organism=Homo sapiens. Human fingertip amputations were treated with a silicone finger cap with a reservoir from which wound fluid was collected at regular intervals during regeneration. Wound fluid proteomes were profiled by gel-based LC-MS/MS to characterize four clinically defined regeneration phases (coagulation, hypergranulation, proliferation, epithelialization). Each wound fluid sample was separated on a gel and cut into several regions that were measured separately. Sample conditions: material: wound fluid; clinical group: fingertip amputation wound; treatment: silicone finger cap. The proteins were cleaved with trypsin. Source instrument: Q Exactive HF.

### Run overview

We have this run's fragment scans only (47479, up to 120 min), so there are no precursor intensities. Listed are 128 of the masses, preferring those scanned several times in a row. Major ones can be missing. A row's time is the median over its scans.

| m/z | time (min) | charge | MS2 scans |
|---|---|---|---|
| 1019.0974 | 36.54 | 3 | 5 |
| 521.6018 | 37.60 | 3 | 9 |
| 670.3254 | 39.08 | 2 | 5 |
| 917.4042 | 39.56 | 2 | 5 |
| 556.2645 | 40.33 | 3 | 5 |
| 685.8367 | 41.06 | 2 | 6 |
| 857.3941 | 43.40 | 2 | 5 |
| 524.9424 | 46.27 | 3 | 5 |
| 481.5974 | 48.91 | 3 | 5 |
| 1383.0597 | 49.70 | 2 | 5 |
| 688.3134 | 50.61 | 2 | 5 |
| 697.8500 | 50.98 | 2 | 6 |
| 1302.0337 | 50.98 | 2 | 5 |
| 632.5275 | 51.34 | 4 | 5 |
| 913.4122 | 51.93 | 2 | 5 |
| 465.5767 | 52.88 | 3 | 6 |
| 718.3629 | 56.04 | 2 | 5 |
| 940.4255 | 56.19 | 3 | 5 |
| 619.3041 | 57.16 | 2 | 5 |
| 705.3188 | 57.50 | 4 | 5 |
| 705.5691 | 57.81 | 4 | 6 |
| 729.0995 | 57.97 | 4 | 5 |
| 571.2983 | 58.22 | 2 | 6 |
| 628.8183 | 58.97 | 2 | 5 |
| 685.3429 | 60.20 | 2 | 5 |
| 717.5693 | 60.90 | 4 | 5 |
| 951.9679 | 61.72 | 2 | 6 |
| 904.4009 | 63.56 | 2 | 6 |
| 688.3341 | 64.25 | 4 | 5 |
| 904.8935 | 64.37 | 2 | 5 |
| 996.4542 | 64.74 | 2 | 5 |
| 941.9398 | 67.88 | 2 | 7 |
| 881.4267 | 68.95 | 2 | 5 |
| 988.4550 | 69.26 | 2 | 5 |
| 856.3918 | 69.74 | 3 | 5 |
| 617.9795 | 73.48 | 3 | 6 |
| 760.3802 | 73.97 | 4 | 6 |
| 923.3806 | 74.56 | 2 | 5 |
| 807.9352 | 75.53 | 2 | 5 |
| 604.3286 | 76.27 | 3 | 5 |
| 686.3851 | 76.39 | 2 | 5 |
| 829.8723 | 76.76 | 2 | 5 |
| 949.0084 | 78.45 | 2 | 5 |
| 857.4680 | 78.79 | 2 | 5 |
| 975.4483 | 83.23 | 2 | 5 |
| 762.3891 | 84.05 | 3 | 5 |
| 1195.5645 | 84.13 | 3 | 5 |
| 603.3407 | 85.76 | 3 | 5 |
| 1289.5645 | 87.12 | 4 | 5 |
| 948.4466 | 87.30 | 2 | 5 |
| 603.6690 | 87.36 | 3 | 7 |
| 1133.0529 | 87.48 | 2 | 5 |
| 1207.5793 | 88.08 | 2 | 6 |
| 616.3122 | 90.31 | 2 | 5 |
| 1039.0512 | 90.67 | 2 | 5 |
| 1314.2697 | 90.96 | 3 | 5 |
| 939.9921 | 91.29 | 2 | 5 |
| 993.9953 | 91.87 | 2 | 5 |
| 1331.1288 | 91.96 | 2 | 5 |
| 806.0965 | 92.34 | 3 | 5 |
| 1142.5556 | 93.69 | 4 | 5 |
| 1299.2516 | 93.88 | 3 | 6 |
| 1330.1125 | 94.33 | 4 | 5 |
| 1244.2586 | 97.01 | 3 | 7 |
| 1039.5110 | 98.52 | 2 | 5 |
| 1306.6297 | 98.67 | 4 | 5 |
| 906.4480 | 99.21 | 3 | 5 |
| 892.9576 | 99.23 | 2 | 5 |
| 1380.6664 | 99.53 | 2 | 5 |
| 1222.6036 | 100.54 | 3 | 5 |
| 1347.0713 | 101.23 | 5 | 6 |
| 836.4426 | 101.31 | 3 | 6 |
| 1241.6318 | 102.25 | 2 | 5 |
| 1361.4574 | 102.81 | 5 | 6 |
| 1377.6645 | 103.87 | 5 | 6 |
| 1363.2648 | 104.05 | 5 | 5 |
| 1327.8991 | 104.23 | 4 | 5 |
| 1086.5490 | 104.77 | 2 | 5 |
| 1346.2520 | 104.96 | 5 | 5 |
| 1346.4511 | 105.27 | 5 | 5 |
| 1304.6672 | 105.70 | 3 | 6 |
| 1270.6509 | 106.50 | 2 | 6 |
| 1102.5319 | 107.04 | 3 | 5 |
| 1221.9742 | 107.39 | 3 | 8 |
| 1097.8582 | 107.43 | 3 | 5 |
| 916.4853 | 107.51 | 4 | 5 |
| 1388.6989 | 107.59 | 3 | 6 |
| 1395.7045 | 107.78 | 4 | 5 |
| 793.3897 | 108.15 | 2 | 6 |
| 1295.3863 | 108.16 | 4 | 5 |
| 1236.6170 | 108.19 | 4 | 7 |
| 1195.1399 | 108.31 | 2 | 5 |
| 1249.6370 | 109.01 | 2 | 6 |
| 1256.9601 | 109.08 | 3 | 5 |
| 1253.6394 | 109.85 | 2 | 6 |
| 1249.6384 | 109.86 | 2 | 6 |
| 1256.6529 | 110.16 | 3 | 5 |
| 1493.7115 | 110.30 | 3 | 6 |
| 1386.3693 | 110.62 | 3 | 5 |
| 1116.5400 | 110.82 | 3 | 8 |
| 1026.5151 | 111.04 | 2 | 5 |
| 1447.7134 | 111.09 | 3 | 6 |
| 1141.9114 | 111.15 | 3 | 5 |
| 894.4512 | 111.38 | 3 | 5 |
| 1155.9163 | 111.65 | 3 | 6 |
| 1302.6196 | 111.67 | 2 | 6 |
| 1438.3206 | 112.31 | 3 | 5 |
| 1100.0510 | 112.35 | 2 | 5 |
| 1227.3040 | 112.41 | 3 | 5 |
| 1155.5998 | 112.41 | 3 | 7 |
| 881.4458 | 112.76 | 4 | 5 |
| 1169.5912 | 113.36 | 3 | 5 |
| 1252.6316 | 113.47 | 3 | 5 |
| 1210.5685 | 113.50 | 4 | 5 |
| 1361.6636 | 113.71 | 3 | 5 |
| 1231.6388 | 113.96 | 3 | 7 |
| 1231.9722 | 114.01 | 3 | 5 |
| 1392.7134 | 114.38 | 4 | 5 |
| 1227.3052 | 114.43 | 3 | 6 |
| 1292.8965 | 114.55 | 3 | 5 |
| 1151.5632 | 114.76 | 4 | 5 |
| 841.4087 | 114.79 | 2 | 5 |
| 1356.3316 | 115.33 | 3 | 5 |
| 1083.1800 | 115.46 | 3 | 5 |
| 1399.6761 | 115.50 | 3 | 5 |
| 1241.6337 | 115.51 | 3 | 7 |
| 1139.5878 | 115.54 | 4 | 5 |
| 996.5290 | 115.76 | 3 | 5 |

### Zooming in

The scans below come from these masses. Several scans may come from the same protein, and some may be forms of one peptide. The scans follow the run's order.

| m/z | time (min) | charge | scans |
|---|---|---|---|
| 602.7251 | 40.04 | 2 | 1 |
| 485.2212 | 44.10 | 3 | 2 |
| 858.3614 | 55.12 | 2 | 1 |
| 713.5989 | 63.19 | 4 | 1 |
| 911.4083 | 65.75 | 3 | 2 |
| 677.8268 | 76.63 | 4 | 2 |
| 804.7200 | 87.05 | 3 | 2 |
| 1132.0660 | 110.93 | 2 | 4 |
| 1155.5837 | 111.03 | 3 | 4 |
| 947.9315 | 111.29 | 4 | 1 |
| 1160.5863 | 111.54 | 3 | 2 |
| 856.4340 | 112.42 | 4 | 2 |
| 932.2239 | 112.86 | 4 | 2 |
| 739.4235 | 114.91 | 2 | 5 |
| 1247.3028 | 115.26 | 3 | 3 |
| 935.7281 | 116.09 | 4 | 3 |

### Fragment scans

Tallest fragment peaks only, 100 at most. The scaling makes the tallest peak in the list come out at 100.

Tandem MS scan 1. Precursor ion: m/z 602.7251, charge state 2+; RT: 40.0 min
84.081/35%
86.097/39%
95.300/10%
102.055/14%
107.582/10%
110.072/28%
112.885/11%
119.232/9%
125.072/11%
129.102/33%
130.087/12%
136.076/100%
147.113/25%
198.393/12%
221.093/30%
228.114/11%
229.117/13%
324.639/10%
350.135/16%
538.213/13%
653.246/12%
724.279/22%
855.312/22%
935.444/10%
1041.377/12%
Likeliest peptide: YGEMADC[+57.0215]C[+57.0215]AK - 99%
Interpreted peaks: {"84.081": "immonium K-NH3", "102.055": "immonium E", "129.102": "y1-H2O+", "130.087": "y1-NH3+", "136.076": "immonium Y", "147.113": "y1+", "221.093": "b2+", "350.135": "b3+", "538.213": "y4+", "653.246": "y5+", "724.279": "y6+", "855.312": "y7+", "1041.377": "y9+"}

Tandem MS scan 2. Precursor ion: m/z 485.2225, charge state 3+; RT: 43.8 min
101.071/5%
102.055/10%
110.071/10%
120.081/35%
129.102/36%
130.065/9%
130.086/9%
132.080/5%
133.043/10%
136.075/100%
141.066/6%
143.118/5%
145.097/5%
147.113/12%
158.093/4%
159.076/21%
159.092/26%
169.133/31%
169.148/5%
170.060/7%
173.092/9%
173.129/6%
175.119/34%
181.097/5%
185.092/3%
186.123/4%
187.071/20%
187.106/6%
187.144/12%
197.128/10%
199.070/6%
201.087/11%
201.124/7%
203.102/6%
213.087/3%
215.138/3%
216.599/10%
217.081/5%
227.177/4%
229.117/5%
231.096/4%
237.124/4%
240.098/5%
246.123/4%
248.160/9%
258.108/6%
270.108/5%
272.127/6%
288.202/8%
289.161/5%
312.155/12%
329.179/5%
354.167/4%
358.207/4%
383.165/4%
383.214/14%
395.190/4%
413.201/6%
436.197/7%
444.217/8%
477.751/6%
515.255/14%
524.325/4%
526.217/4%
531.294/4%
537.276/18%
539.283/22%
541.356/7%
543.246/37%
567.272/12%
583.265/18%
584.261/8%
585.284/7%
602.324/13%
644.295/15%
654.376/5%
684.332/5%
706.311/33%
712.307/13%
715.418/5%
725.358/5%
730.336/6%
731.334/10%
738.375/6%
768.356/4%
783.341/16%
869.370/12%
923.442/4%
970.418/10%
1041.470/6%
Likeliest peptide: PVDTATYYC[+57.0215]AHR - 99%
Interpreted peaks: {"110.071": "immonium H", "133.043": "immonium C(cam)", "136.075": "immonium Y", "158.093": "y1-NH3+", "169.133": "a2+", "175.119": "y1+", "197.128": "b2+", "272.127": "y4++", "312.155": "b3+", "383.214": "y3+", "395.190": "b4-H2O+", "413.201": "b4+", "526.217": "y4-NH3+", "543.246": "y4+", "567.272": "b6-H2O+", "585.284": "b6+", "706.311": "y5+", "730.336": "b7-H2O+", "869.370": "y6+", "970.418": "y7+"}

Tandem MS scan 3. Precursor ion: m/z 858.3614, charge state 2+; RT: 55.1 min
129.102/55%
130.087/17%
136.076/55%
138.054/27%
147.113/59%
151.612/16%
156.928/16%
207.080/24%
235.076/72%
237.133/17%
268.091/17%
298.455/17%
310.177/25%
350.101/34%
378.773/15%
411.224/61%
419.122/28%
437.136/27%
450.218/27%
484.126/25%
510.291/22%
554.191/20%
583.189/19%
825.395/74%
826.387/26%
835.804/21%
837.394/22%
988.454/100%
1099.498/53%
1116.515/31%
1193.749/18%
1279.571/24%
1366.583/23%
Likeliest peptide: M[+15.9949]SDSYQYGEEVTYK - 99%
Interpreted peaks: {"129.102": "y1-H2O+", "130.087": "y1-NH3+", "136.076": "immonium Y", "147.113": "y1+", "207.080": "a2+", "235.076": "b2+", "310.177": "y2+", "350.101": "b3+", "411.224": "y3+", "419.122": "b4-H2O+", "437.136": "b4+", "510.291": "y4+", "825.395": "y7+", "988.454": "y8+", "1099.498": "y9-NH3+", "1116.515": "y9+", "1279.571": "y10+"}

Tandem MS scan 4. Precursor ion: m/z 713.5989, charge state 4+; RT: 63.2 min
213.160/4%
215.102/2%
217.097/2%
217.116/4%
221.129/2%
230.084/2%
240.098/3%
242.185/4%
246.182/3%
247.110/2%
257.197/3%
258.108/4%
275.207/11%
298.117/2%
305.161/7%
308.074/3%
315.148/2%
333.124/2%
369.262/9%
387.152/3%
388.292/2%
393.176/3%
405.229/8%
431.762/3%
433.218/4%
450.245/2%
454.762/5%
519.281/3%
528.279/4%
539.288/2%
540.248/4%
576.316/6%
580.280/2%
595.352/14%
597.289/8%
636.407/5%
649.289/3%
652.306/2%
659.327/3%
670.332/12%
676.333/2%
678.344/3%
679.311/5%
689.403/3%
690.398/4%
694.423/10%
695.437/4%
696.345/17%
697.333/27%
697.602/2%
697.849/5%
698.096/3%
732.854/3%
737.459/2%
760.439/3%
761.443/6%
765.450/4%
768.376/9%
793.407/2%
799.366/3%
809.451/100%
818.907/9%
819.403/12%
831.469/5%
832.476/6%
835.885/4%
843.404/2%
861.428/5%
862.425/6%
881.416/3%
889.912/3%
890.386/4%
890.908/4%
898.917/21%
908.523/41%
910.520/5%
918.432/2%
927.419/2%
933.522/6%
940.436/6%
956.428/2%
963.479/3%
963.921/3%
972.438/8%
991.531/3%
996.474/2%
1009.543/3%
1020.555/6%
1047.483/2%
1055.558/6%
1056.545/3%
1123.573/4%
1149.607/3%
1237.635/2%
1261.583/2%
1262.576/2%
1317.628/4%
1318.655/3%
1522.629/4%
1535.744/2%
Likeliest peptide: LVRPEVDVM[+15.9949]C[+57.0215]TAFH[+57.0215]DNEETFLKK - 80%
Interpreted peaks: {"213.160": "b2+", "215.102": "internal VD", "242.185": "internal LK", "247.110": "internal VM[+15.9949]", "257.197": "y2-H2O+", "275.207": "y2+", "308.074": "internal M[+15.9949]C[+57.0215]", "333.124": "internal C[+57.0215]TA", "369.262": "b3+", "388.292": "y3+", "405.229": "b7++", "454.762": "b8++", "519.281": "b9-H2O++", "528.279": "b9++", "595.352": "b5+", "636.407": "y5+", "659.327": "y10++", "694.423": "b6+", "697.602": "p-CH4SO++++", "697.849": "p-CH4SO++++ isotope", "698.096": "p-CH4SO++++ 2nd isotope", "732.854": "y11++", "765.450": "y6+", "768.376": "y12++", "809.451": "b7+", "818.907": "y13++", "819.403": "y13++ isotope", "889.912": "y14-H2O++", "898.917": "y14++", "908.523": "b8+", "940.436": "y15-CH4SO++", "963.921": "y15-NH3++", "972.438": "y15++", "1055.558": "b9+", "1123.573": "y9+", "1317.628": "y10+", "1535.744": "y12+"}

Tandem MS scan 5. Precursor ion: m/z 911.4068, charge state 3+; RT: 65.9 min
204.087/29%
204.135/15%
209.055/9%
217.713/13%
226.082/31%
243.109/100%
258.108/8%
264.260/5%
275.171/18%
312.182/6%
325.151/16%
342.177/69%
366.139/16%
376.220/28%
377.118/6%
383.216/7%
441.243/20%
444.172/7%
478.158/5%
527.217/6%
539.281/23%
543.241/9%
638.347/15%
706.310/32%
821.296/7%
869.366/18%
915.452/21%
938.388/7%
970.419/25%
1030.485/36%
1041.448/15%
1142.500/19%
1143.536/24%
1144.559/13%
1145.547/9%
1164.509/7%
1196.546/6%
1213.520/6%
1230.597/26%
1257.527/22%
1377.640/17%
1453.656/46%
Relative to scan 2, the neutral mass is about 1278.55 Da heavier. The peaks in common include that scan's y3+, y4+, y5+, y6+ and y7+. Shifted by that mass: that scan's y1+ to 1453.656 (y12+ here).
Likeliest peptide: NQVVLTM[+15.9949]TNM[+15.9949]DPVDTATYYC[+57.0215]AHR - 99%
Interpreted peaks: {"226.082": "b2-NH3+", "243.109": "b2+", "312.182": "y2+", "325.151": "b3-NH3+", "342.177": "b3+", "383.216": "y3+", "441.243": "b4+", "478.158": "internal TNM[+15.9949]D", "543.241": "y4+", "638.347": "b6-NH3+", "706.310": "y5+", "869.366": "y6+", "970.419": "y7+", "1041.448": "y8+", "1142.500": "y9+", "1257.527": "y10+", "1453.656": "y12+"}
Further peaks fit a co-eluting peptide: GEADAM[+15.9949]SLDGGYVYTAGK (2+, m/z 910.91): y2+ 204.135, b3+ 258.108, y3+ 275.171, y4+ 376.220, b5+ 444.172, y5+ 539.281, y9+ 915.452, y10+ 1030.485, y12+ 1230.597, y13+ 1377.640

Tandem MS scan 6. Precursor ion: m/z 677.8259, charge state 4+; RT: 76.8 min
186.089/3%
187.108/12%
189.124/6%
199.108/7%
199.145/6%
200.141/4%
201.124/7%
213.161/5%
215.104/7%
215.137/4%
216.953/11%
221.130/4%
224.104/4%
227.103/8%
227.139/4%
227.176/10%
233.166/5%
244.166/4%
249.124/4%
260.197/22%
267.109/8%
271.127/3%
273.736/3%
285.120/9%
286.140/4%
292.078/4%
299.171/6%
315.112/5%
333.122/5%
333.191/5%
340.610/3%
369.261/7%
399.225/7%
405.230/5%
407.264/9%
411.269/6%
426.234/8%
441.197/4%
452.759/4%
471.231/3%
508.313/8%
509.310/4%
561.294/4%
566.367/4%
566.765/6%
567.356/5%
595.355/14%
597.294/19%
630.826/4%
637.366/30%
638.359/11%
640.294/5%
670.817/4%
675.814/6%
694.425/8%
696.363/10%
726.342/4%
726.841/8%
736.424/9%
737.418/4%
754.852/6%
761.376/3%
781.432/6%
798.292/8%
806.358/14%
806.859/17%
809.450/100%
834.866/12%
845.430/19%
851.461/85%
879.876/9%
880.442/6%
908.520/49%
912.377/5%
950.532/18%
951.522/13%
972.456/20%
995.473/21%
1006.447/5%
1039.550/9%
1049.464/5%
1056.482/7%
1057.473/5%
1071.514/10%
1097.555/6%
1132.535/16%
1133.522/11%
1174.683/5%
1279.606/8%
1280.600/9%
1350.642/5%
Likeliest peptide: no confident match

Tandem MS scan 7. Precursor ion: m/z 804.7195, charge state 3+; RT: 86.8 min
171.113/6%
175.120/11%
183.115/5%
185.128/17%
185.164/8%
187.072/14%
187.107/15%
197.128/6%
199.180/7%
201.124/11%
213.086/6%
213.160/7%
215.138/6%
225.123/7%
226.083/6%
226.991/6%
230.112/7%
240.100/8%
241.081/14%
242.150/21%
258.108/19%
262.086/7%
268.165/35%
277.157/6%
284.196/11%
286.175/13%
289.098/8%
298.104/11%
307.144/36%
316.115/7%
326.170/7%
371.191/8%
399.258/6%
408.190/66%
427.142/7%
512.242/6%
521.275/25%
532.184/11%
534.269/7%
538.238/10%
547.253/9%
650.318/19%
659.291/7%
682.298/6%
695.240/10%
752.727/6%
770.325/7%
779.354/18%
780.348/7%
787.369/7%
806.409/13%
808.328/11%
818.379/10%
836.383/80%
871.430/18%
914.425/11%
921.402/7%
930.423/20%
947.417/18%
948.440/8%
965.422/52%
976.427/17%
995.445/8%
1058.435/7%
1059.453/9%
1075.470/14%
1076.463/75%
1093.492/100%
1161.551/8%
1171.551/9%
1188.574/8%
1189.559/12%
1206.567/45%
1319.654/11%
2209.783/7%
Likeliest peptide: VSVLC[+57.0215]QENYLIQEGEEITC[+57.0215]K - 99%
Interpreted peaks: {"185.164": "internal VL-CO", "187.072": "internal EG", "187.107": "b2+", "197.128": "internal IT-H2O", "213.160": "internal VL", "215.138": "internal IT", "230.112": "internal QE-CO", "242.150": "internal IQ", "258.108": "internal QE", "262.086": "internal TC[+57.0215]", "268.165": "b3-H2O+", "286.175": "b3+", "289.098": "internal C[+57.0215]Q", "298.104": "internal EGE-H2O", "307.144": "y2+", "316.115": "internal EGE", "371.191": "internal IQE", "399.258": "b4+", "408.190": "y3+", "521.275": "y4+", "532.184": "internal C[+57.0215]QEN", "538.238": "y9-H2O++", "547.253": "y9++", "650.318": "y5+", "779.354": "y6+", "818.379": "y7-H2O+", "836.383": "y7+", "930.423": "b8+", "947.417": "y8-H2O+", "965.422": "y8+", "1075.470": "b9-H2O+", "1076.463": "b9-NH3+", "1093.492": "b9+", "1188.574": "b10-H2O+", "1189.559": "b10-NH3+", "1206.567": "b10+", "1319.654": "b11+"}

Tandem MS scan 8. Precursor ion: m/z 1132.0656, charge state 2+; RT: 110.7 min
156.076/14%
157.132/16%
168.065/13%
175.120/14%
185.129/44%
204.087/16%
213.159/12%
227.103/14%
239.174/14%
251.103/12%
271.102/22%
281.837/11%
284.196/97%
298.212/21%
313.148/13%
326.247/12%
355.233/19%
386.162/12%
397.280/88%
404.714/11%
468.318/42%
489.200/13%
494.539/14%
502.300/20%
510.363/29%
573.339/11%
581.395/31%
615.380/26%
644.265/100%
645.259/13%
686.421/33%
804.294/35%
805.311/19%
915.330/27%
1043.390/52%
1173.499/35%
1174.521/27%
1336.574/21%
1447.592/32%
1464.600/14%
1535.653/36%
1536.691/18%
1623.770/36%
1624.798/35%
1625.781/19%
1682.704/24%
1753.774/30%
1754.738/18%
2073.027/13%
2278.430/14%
Likeliest peptide: ALVLIAFAQYLQQC[+57.0215]PFEDH - 99%
Interpreted peaks: {"156.076": "y1+", "157.132": "a2+", "185.129": "b2+", "213.159": "internal LV", "271.102": "y2+", "284.196": "b3+", "298.212": "internal LIA", "397.280": "b4+", "489.200": "internal PFED", "510.363": "b5+", "581.395": "b6+", "644.265": "y5+", "804.294": "y6+", "915.330": "y7-NH3+", "1043.390": "y8-NH3+", "1173.499": "y9+", "1336.574": "y10+", "1447.592": "y11-NH3+", "1464.600": "y11+", "1535.653": "y12+", "1682.704": "y13+", "1753.774": "y14+"}

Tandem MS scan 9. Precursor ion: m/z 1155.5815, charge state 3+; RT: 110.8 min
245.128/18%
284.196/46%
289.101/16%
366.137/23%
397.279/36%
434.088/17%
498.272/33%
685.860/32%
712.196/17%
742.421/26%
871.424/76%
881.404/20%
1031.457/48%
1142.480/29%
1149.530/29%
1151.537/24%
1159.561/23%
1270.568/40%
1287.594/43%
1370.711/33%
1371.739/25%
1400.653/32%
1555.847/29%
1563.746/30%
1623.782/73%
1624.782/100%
Likeliest peptide: no confident match

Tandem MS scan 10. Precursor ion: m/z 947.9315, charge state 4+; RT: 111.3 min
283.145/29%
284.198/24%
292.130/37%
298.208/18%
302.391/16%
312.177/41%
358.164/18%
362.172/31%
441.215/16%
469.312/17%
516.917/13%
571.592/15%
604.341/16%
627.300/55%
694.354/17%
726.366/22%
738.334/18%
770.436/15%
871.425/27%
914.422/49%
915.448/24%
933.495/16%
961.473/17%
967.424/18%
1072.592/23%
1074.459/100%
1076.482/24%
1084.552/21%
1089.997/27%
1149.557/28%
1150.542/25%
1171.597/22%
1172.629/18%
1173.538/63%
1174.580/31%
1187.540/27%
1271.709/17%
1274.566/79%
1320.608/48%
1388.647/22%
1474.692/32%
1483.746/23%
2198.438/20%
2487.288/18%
Likeliest peptide: VKDMENLEDVFYQMIDESQSLSLC[+57.0215]GMVWEHR - 90%
Interpreted peaks: {"292.130": "internal YQ", "312.177": "y2+", "362.172": "internal DVF", "441.215": "y3+", "627.300": "y4+", "726.366": "y5+", "914.422": "y7+", "967.424": "y16++", "1074.459": "b9+", "1173.538": "b10+", "1187.540": "y9+", "1274.566": "y10+", "1320.608": "b11+", "1474.692": "y12+"}

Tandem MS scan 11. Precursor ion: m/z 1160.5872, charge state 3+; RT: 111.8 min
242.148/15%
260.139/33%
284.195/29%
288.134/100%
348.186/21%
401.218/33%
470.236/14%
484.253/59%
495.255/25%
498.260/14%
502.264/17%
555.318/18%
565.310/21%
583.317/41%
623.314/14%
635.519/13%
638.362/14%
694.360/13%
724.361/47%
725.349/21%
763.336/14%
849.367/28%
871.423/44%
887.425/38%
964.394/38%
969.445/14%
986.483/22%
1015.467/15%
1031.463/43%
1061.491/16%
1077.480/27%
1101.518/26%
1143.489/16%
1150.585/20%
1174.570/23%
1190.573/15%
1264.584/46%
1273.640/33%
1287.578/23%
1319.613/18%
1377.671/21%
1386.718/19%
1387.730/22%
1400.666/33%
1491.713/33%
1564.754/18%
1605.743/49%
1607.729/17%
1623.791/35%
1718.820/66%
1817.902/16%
Likeliest peptide: DLGEENFK[+57.0215]ALVLIAFAQYLQQC[+57.0215]PFEDHVK - 20%; DLGEE[+57.0215]NFKALVLIAFAQYLQQC[+57.0215]PFEDHVK - 5%; D[+57.0215]LGEENFKALVLIAFAQYLQQC[+57.0215]PFEDHVK - 5%; DLGE[+57.0215]ENFKALVLIAFAQYLQQC[+57.0215]PFEDHVK - 5%
Interpreted peaks (best match): {"498.260": "y4+", "871.423": "y7+", "1031.463": "y8+", "1061.491": "b9+", "1174.570": "b10+", "1273.640": "b11+", "1287.578": "y10+", "1386.718": "b12+", "1387.730": "b12+ isotope", "1400.666": "y11+", "1491.713": "b25++"}

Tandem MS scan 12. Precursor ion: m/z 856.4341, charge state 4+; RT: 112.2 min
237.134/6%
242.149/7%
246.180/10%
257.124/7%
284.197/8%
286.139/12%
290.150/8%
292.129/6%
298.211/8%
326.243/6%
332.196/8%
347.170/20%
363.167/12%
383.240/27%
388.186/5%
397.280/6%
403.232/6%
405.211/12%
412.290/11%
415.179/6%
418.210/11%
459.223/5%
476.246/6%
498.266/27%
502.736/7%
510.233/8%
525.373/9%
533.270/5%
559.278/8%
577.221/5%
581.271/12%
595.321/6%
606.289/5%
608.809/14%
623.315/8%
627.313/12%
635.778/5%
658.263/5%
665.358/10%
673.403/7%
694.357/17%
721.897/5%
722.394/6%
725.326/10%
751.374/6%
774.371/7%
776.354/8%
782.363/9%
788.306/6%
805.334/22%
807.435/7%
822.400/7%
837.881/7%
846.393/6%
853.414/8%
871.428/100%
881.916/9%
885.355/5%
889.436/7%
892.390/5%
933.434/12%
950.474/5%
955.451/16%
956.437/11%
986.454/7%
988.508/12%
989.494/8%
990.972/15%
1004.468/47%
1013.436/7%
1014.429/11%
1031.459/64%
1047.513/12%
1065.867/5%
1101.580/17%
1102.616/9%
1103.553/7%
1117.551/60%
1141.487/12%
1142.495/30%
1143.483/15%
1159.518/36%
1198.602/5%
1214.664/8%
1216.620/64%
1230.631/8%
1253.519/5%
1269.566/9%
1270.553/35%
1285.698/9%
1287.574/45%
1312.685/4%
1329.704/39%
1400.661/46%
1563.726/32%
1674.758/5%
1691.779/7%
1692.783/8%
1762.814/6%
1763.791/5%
Likeliest peptide: DLGEENFKALVLIAFAQYLQQC[+57.0215]PFEDHVK - 99%
Interpreted peaks: {"237.134": "internal HV", "242.149": "internal LQ", "246.180": "y2+", "257.124": "internal QQ", "284.197": "internal ALV", "286.139": "b3+", "290.150": "internal AFA", "292.129": "internal QY", "298.211": "internal LIA", "326.243": "internal LVL", "332.196": "internal IAF", "347.170": "internal FAQ", "363.167": "internal AQY", "383.240": "y3+", "397.280": "internal ALVL", "403.232": "internal IAFA", "405.211": "internal QYL", "412.290": "internal KALV", "415.179": "b4+", "418.210": "internal AFAQ", "476.246": "internal AQYL", "498.266": "y4+", "502.736": "b9++", "510.233": "internal FAQY", "533.270": "internal QYLQ", "559.278": "b10++", "608.809": "b11++", "627.313": "y5+", "635.778": "y10-NH3++", "658.263": "b6+", "665.358": "b12++", "721.897": "b13++", "722.394": "b13++ isotope", "725.326": "internal PFEDHV", "774.371": "y6+", "782.363": "y12++", "788.306": "b7-NH3+", "805.334": "b7+", "837.881": "y13-NH3++", "846.393": "y13++", "853.414": "y7-H2O+", "871.428": "y7+", "881.916": "y14++", "933.434": "b8+", "955.451": "y15++", "986.454": "b9-H2O+", "990.972": "y16++", "1004.468": "b9+", "1014.429": "y8-NH3+", "1031.459": "y8+", "1047.513": "y17++", "1117.551": "b10+", "1142.495": "y9-NH3+", "1159.518": "y9+", "1198.602": "b11-H2O+", "1216.620": "b11+", "1269.566": "y10-H2O+", "1270.553": "y10-NH3+", "1287.574": "y10+", "1312.685": "b12-NH3+", "1329.704": "b12+", "1400.661": "y11+", "1563.726": "y12+", "1674.758": "y13-NH3+", "1691.779": "y13+", "1692.783": "y13+ isotope", "1762.814": "y14+"}

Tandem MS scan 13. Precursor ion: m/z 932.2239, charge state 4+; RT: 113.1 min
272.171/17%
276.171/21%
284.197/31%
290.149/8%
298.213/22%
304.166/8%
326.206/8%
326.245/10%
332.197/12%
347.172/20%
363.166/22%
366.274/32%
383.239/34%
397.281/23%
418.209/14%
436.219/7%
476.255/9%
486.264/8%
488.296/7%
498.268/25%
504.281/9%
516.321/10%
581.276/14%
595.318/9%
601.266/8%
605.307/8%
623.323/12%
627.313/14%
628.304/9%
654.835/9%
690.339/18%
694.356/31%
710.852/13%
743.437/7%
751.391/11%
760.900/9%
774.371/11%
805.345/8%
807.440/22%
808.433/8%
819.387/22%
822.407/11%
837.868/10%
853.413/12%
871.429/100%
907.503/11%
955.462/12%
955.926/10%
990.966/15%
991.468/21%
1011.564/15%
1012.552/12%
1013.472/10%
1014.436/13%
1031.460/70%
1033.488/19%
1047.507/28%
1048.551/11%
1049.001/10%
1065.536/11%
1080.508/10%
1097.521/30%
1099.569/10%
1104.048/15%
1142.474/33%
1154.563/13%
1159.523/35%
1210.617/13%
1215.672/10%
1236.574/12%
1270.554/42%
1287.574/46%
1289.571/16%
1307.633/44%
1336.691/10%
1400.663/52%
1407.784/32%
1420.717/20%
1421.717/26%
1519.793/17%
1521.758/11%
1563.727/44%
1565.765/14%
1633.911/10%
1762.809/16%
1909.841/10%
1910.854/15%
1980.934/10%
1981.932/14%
Against scan 12, the neutral mass is about 303.16 Da heavier. Recurring here: that scan's y9+, y10+, y11+, y12+, y14+, y15++, y16++ and y17++. Moved by the same mass, divided by the ion's charge: that scan's b8+ to 1236.574 (b10+ here), b9+ to 1307.633 (b11+ here), b10+ to 1420.717 (b12+ here), b10++ to 710.852 (b12++ here), b11+ to 1519.793 (b13+ here).
Likeliest peptide: FKDLGEENFK[+27.9949]ALVLIAFAQYLQQC[+57.0215]PFEDHVK - 90%
Interpreted peaks: {"276.171": "b2+", "284.197": "internal ALV", "290.149": "internal AFA", "298.213": "internal LIA", "304.166": "internal FK[+27.9949]", "326.245": "internal LVL", "332.197": "internal IAF", "347.172": "internal FAQ", "363.166": "internal AQY", "383.239": "y3+", "397.281": "internal ALVL", "418.209": "internal NFK[+27.9949]", "436.219": "y7++", "486.264": "b4-H2O+", "498.268": "y4+", "504.281": "b4+", "627.313": "y5+", "690.339": "b6+", "710.852": "b12++", "751.391": "b13-H2O++", "774.371": "y6+", "808.433": "b14-NH3++", "819.387": "b7+", "837.868": "y13-NH3++", "853.413": "y7-H2O+", "871.429": "y7+", "955.462": "y15++", "990.966": "y16++", "991.468": "y16++ isotope", "1014.436": "y8-NH3+", "1031.460": "y8+", "1047.507": "y17++", "1080.508": "b9+", "1104.048": "y18++", "1142.474": "y9-NH3+", "1159.523": "y9+", "1236.574": "b10+", "1270.554": "y10-NH3+", "1287.574": "y10+", "1307.633": "b11+", "1400.663": "y11+", "1420.717": "b12+", "1421.717": "b12+ isotope", "1519.793": "b13+", "1563.727": "y12+", "1762.809": "y14+", "1980.934": "y16+", "1981.932": "y16+ isotope"}

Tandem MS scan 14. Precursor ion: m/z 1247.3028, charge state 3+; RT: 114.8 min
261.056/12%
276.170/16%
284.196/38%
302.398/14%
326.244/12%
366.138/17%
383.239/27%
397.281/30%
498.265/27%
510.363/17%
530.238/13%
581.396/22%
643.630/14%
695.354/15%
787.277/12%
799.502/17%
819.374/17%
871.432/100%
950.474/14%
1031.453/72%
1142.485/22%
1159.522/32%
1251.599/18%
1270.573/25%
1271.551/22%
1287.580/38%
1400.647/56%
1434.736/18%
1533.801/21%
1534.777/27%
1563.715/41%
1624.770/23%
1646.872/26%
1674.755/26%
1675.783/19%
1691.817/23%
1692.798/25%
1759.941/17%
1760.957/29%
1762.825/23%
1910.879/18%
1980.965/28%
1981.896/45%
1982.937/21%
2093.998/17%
Against scan 13, this peptide measures about 14.02 Da heavier. Recurring here: scan 13's y7+, y8+, y9+, y10+, y11+, y12+, y14+ and y16+. Moved by the same mass: scan 13's b12+ to 1434.736, b13+ to 1533.801.
Likeliest peptide: FKDLGEENFK[+42.0106]ALVLIAFAQYLQQC[+57.0215]PFEDHVK - 85%
Interpreted peaks: {"276.170": "b2+", "284.196": "internal ALV", "326.244": "internal LVL", "383.239": "y3+", "397.281": "internal ALVL", "498.265": "y4+", "530.238": "internal LQQC[+57.0215]", "819.374": "b7+", "871.432": "y7+", "1031.453": "y8+", "1142.485": "y9-NH3+", "1159.522": "y9+", "1270.573": "y10-NH3+", "1287.580": "y10+", "1400.647": "y11+", "1434.736": "b12+", "1533.801": "b13+", "1563.715": "y12+", "1646.872": "b14+", "1674.755": "y13-NH3+", "1691.817": "y13+", "1759.941": "b15+", "1760.957": "b15+ isotope", "1762.825": "y14+", "1980.965": "y16+", "2093.998": "y17+"}

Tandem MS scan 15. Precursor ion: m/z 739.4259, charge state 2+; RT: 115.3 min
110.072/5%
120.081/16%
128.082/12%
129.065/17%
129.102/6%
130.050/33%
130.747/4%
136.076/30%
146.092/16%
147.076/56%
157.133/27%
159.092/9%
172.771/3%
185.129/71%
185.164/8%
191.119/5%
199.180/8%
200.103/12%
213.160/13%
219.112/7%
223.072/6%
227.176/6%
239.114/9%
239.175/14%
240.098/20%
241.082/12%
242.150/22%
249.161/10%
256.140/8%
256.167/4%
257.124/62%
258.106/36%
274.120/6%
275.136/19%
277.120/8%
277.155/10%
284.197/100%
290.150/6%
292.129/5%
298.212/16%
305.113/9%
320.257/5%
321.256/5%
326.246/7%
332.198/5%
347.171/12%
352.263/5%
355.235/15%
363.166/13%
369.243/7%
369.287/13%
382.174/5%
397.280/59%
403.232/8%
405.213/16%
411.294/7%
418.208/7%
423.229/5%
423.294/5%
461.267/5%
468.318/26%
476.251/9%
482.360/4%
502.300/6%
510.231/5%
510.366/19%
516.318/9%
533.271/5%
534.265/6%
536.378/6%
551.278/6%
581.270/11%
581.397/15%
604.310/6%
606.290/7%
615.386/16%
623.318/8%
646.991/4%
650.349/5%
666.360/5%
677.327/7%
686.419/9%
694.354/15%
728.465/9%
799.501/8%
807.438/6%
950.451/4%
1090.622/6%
Relative to scan 8, this peptide measures about 785.28 Da lighter. Shared peaks include scan 8's b2+, b3+, b4+, b5+ and b6+.
Likeliest peptide: ALVLIAFAQYLQQ - 99%
Interpreted peaks: {"120.081": "immonium F", "129.065": "y1-H2O+", "130.050": "y1-NH3+", "136.076": "immonium Y", "147.076": "y1+", "157.133": "a2+", "185.129": "b2+", "185.164": "internal LV-CO", "191.119": "internal AF-CO", "199.180": "internal LI-CO", "200.103": "internal AQ", "213.160": "internal LV", "219.112": "internal AF", "227.176": "internal LI", "242.150": "internal LQ", "249.161": "internal YL-CO", "257.124": "y2-H2O+", "258.106": "y2-NH3+", "275.136": "y2+", "277.155": "internal YL", "284.197": "b3+", "290.150": "internal AFA", "292.129": "internal QY", "298.212": "internal LIA", "332.198": "internal IAF", "347.171": "internal FAQ", "363.166": "internal AQY", "369.287": "a4+", "397.280": "b4+", "403.232": "internal IAFA", "405.213": "internal QYL", "418.208": "internal AFAQ", "476.251": "internal AQYL", "510.231": "internal FAQY", "510.366": "b5+", "533.271": "y4-H2O+", "534.265": "y4-NH3+", "551.278": "y4+", "581.397": "b6+", "728.465": "b7+", "799.501": "b8+", "1090.622": "b10+"}

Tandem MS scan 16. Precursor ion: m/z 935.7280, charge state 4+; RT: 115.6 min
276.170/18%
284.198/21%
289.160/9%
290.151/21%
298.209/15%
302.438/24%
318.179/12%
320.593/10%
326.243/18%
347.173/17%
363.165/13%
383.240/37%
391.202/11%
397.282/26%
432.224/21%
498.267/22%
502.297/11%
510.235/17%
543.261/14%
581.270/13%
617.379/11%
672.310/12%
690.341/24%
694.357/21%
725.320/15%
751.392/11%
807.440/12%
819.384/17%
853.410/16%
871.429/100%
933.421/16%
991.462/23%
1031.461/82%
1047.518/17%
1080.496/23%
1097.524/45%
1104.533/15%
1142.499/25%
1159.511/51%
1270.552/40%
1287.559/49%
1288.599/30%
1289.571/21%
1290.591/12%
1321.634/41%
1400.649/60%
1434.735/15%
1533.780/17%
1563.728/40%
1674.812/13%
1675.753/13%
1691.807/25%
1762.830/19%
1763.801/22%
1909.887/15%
Likeliest peptide: no peptide assigned

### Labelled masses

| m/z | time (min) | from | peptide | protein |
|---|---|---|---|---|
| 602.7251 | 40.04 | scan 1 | YGEMADC[+57.0215]C[+57.0215]AK | ALB |
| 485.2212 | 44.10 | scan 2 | PVDTATYYC[+57.0215]AHR | IGHV2-5 |
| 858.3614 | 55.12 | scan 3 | M[+15.9949]SDSYQYGEEVTYK | CFH |
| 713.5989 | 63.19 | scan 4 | LVRPEVDVM[+15.9949]C[+57.0215]TAFH[+57.0215]DNEETFLKK (uncertain) | ALB, if the peptide is right |
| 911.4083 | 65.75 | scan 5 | NQVVLTM[+15.9949]TNM[+15.9949]DPVDTATYYC[+57.0215]AHR | IGHV2-5 |
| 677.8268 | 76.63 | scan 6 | not assigned | - |
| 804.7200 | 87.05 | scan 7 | VSVLC[+57.0215]QENYLIQEGEEITC[+57.0215]K | CFH |
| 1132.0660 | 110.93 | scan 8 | ALVLIAFAQYLQQC[+57.0215]PFEDH | ALB |
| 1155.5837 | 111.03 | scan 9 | not assigned | - |
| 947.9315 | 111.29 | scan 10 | VKDMENLEDVFYQMIDESQSLSLC[+57.0215]GMVWEHR | CFB |
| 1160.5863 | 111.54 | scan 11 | DLGEENFK[+57.0215]ALVLIAFAQYLQQC[+57.0215]PFEDHVK (only a guess) | ALB, if the peptide is right |
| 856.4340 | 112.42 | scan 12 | DLGEENFKALVLIAFAQYLQQC[+57.0215]PFEDHVK | ALB |
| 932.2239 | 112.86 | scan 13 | FKDLGEENFK[+27.9949]ALVLIAFAQYLQQC[+57.0215]PFEDHVK | ALB |
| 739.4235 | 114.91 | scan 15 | ALVLIAFAQYLQQ | ALB |
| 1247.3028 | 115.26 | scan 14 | FKDLGEENFK[+42.0106]ALVLIAFAQYLQQC[+57.0215]PFEDHVK | ALB |
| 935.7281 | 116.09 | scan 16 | not assigned | - |

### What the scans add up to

- Scans 1, 8, 12, 13, 14 and 15: 5 peptides of Albumin (ALB, P02768). These scans cover residues 35-65 and 108-117 of its 609 residues. Scans 4 and 11 may belong here too.
- Scans 2 and 5: 2 peptides of Immunoglobulin heavy variable 2-5 (IGHV2-5, P01817). These scans cover residues 97-119 of its 119 residues.
- Scans 3 and 7: 2 peptides of Complement factor H (CFH, P08603). These scans cover residues 835-854 and 945-958 of its 1231 residues.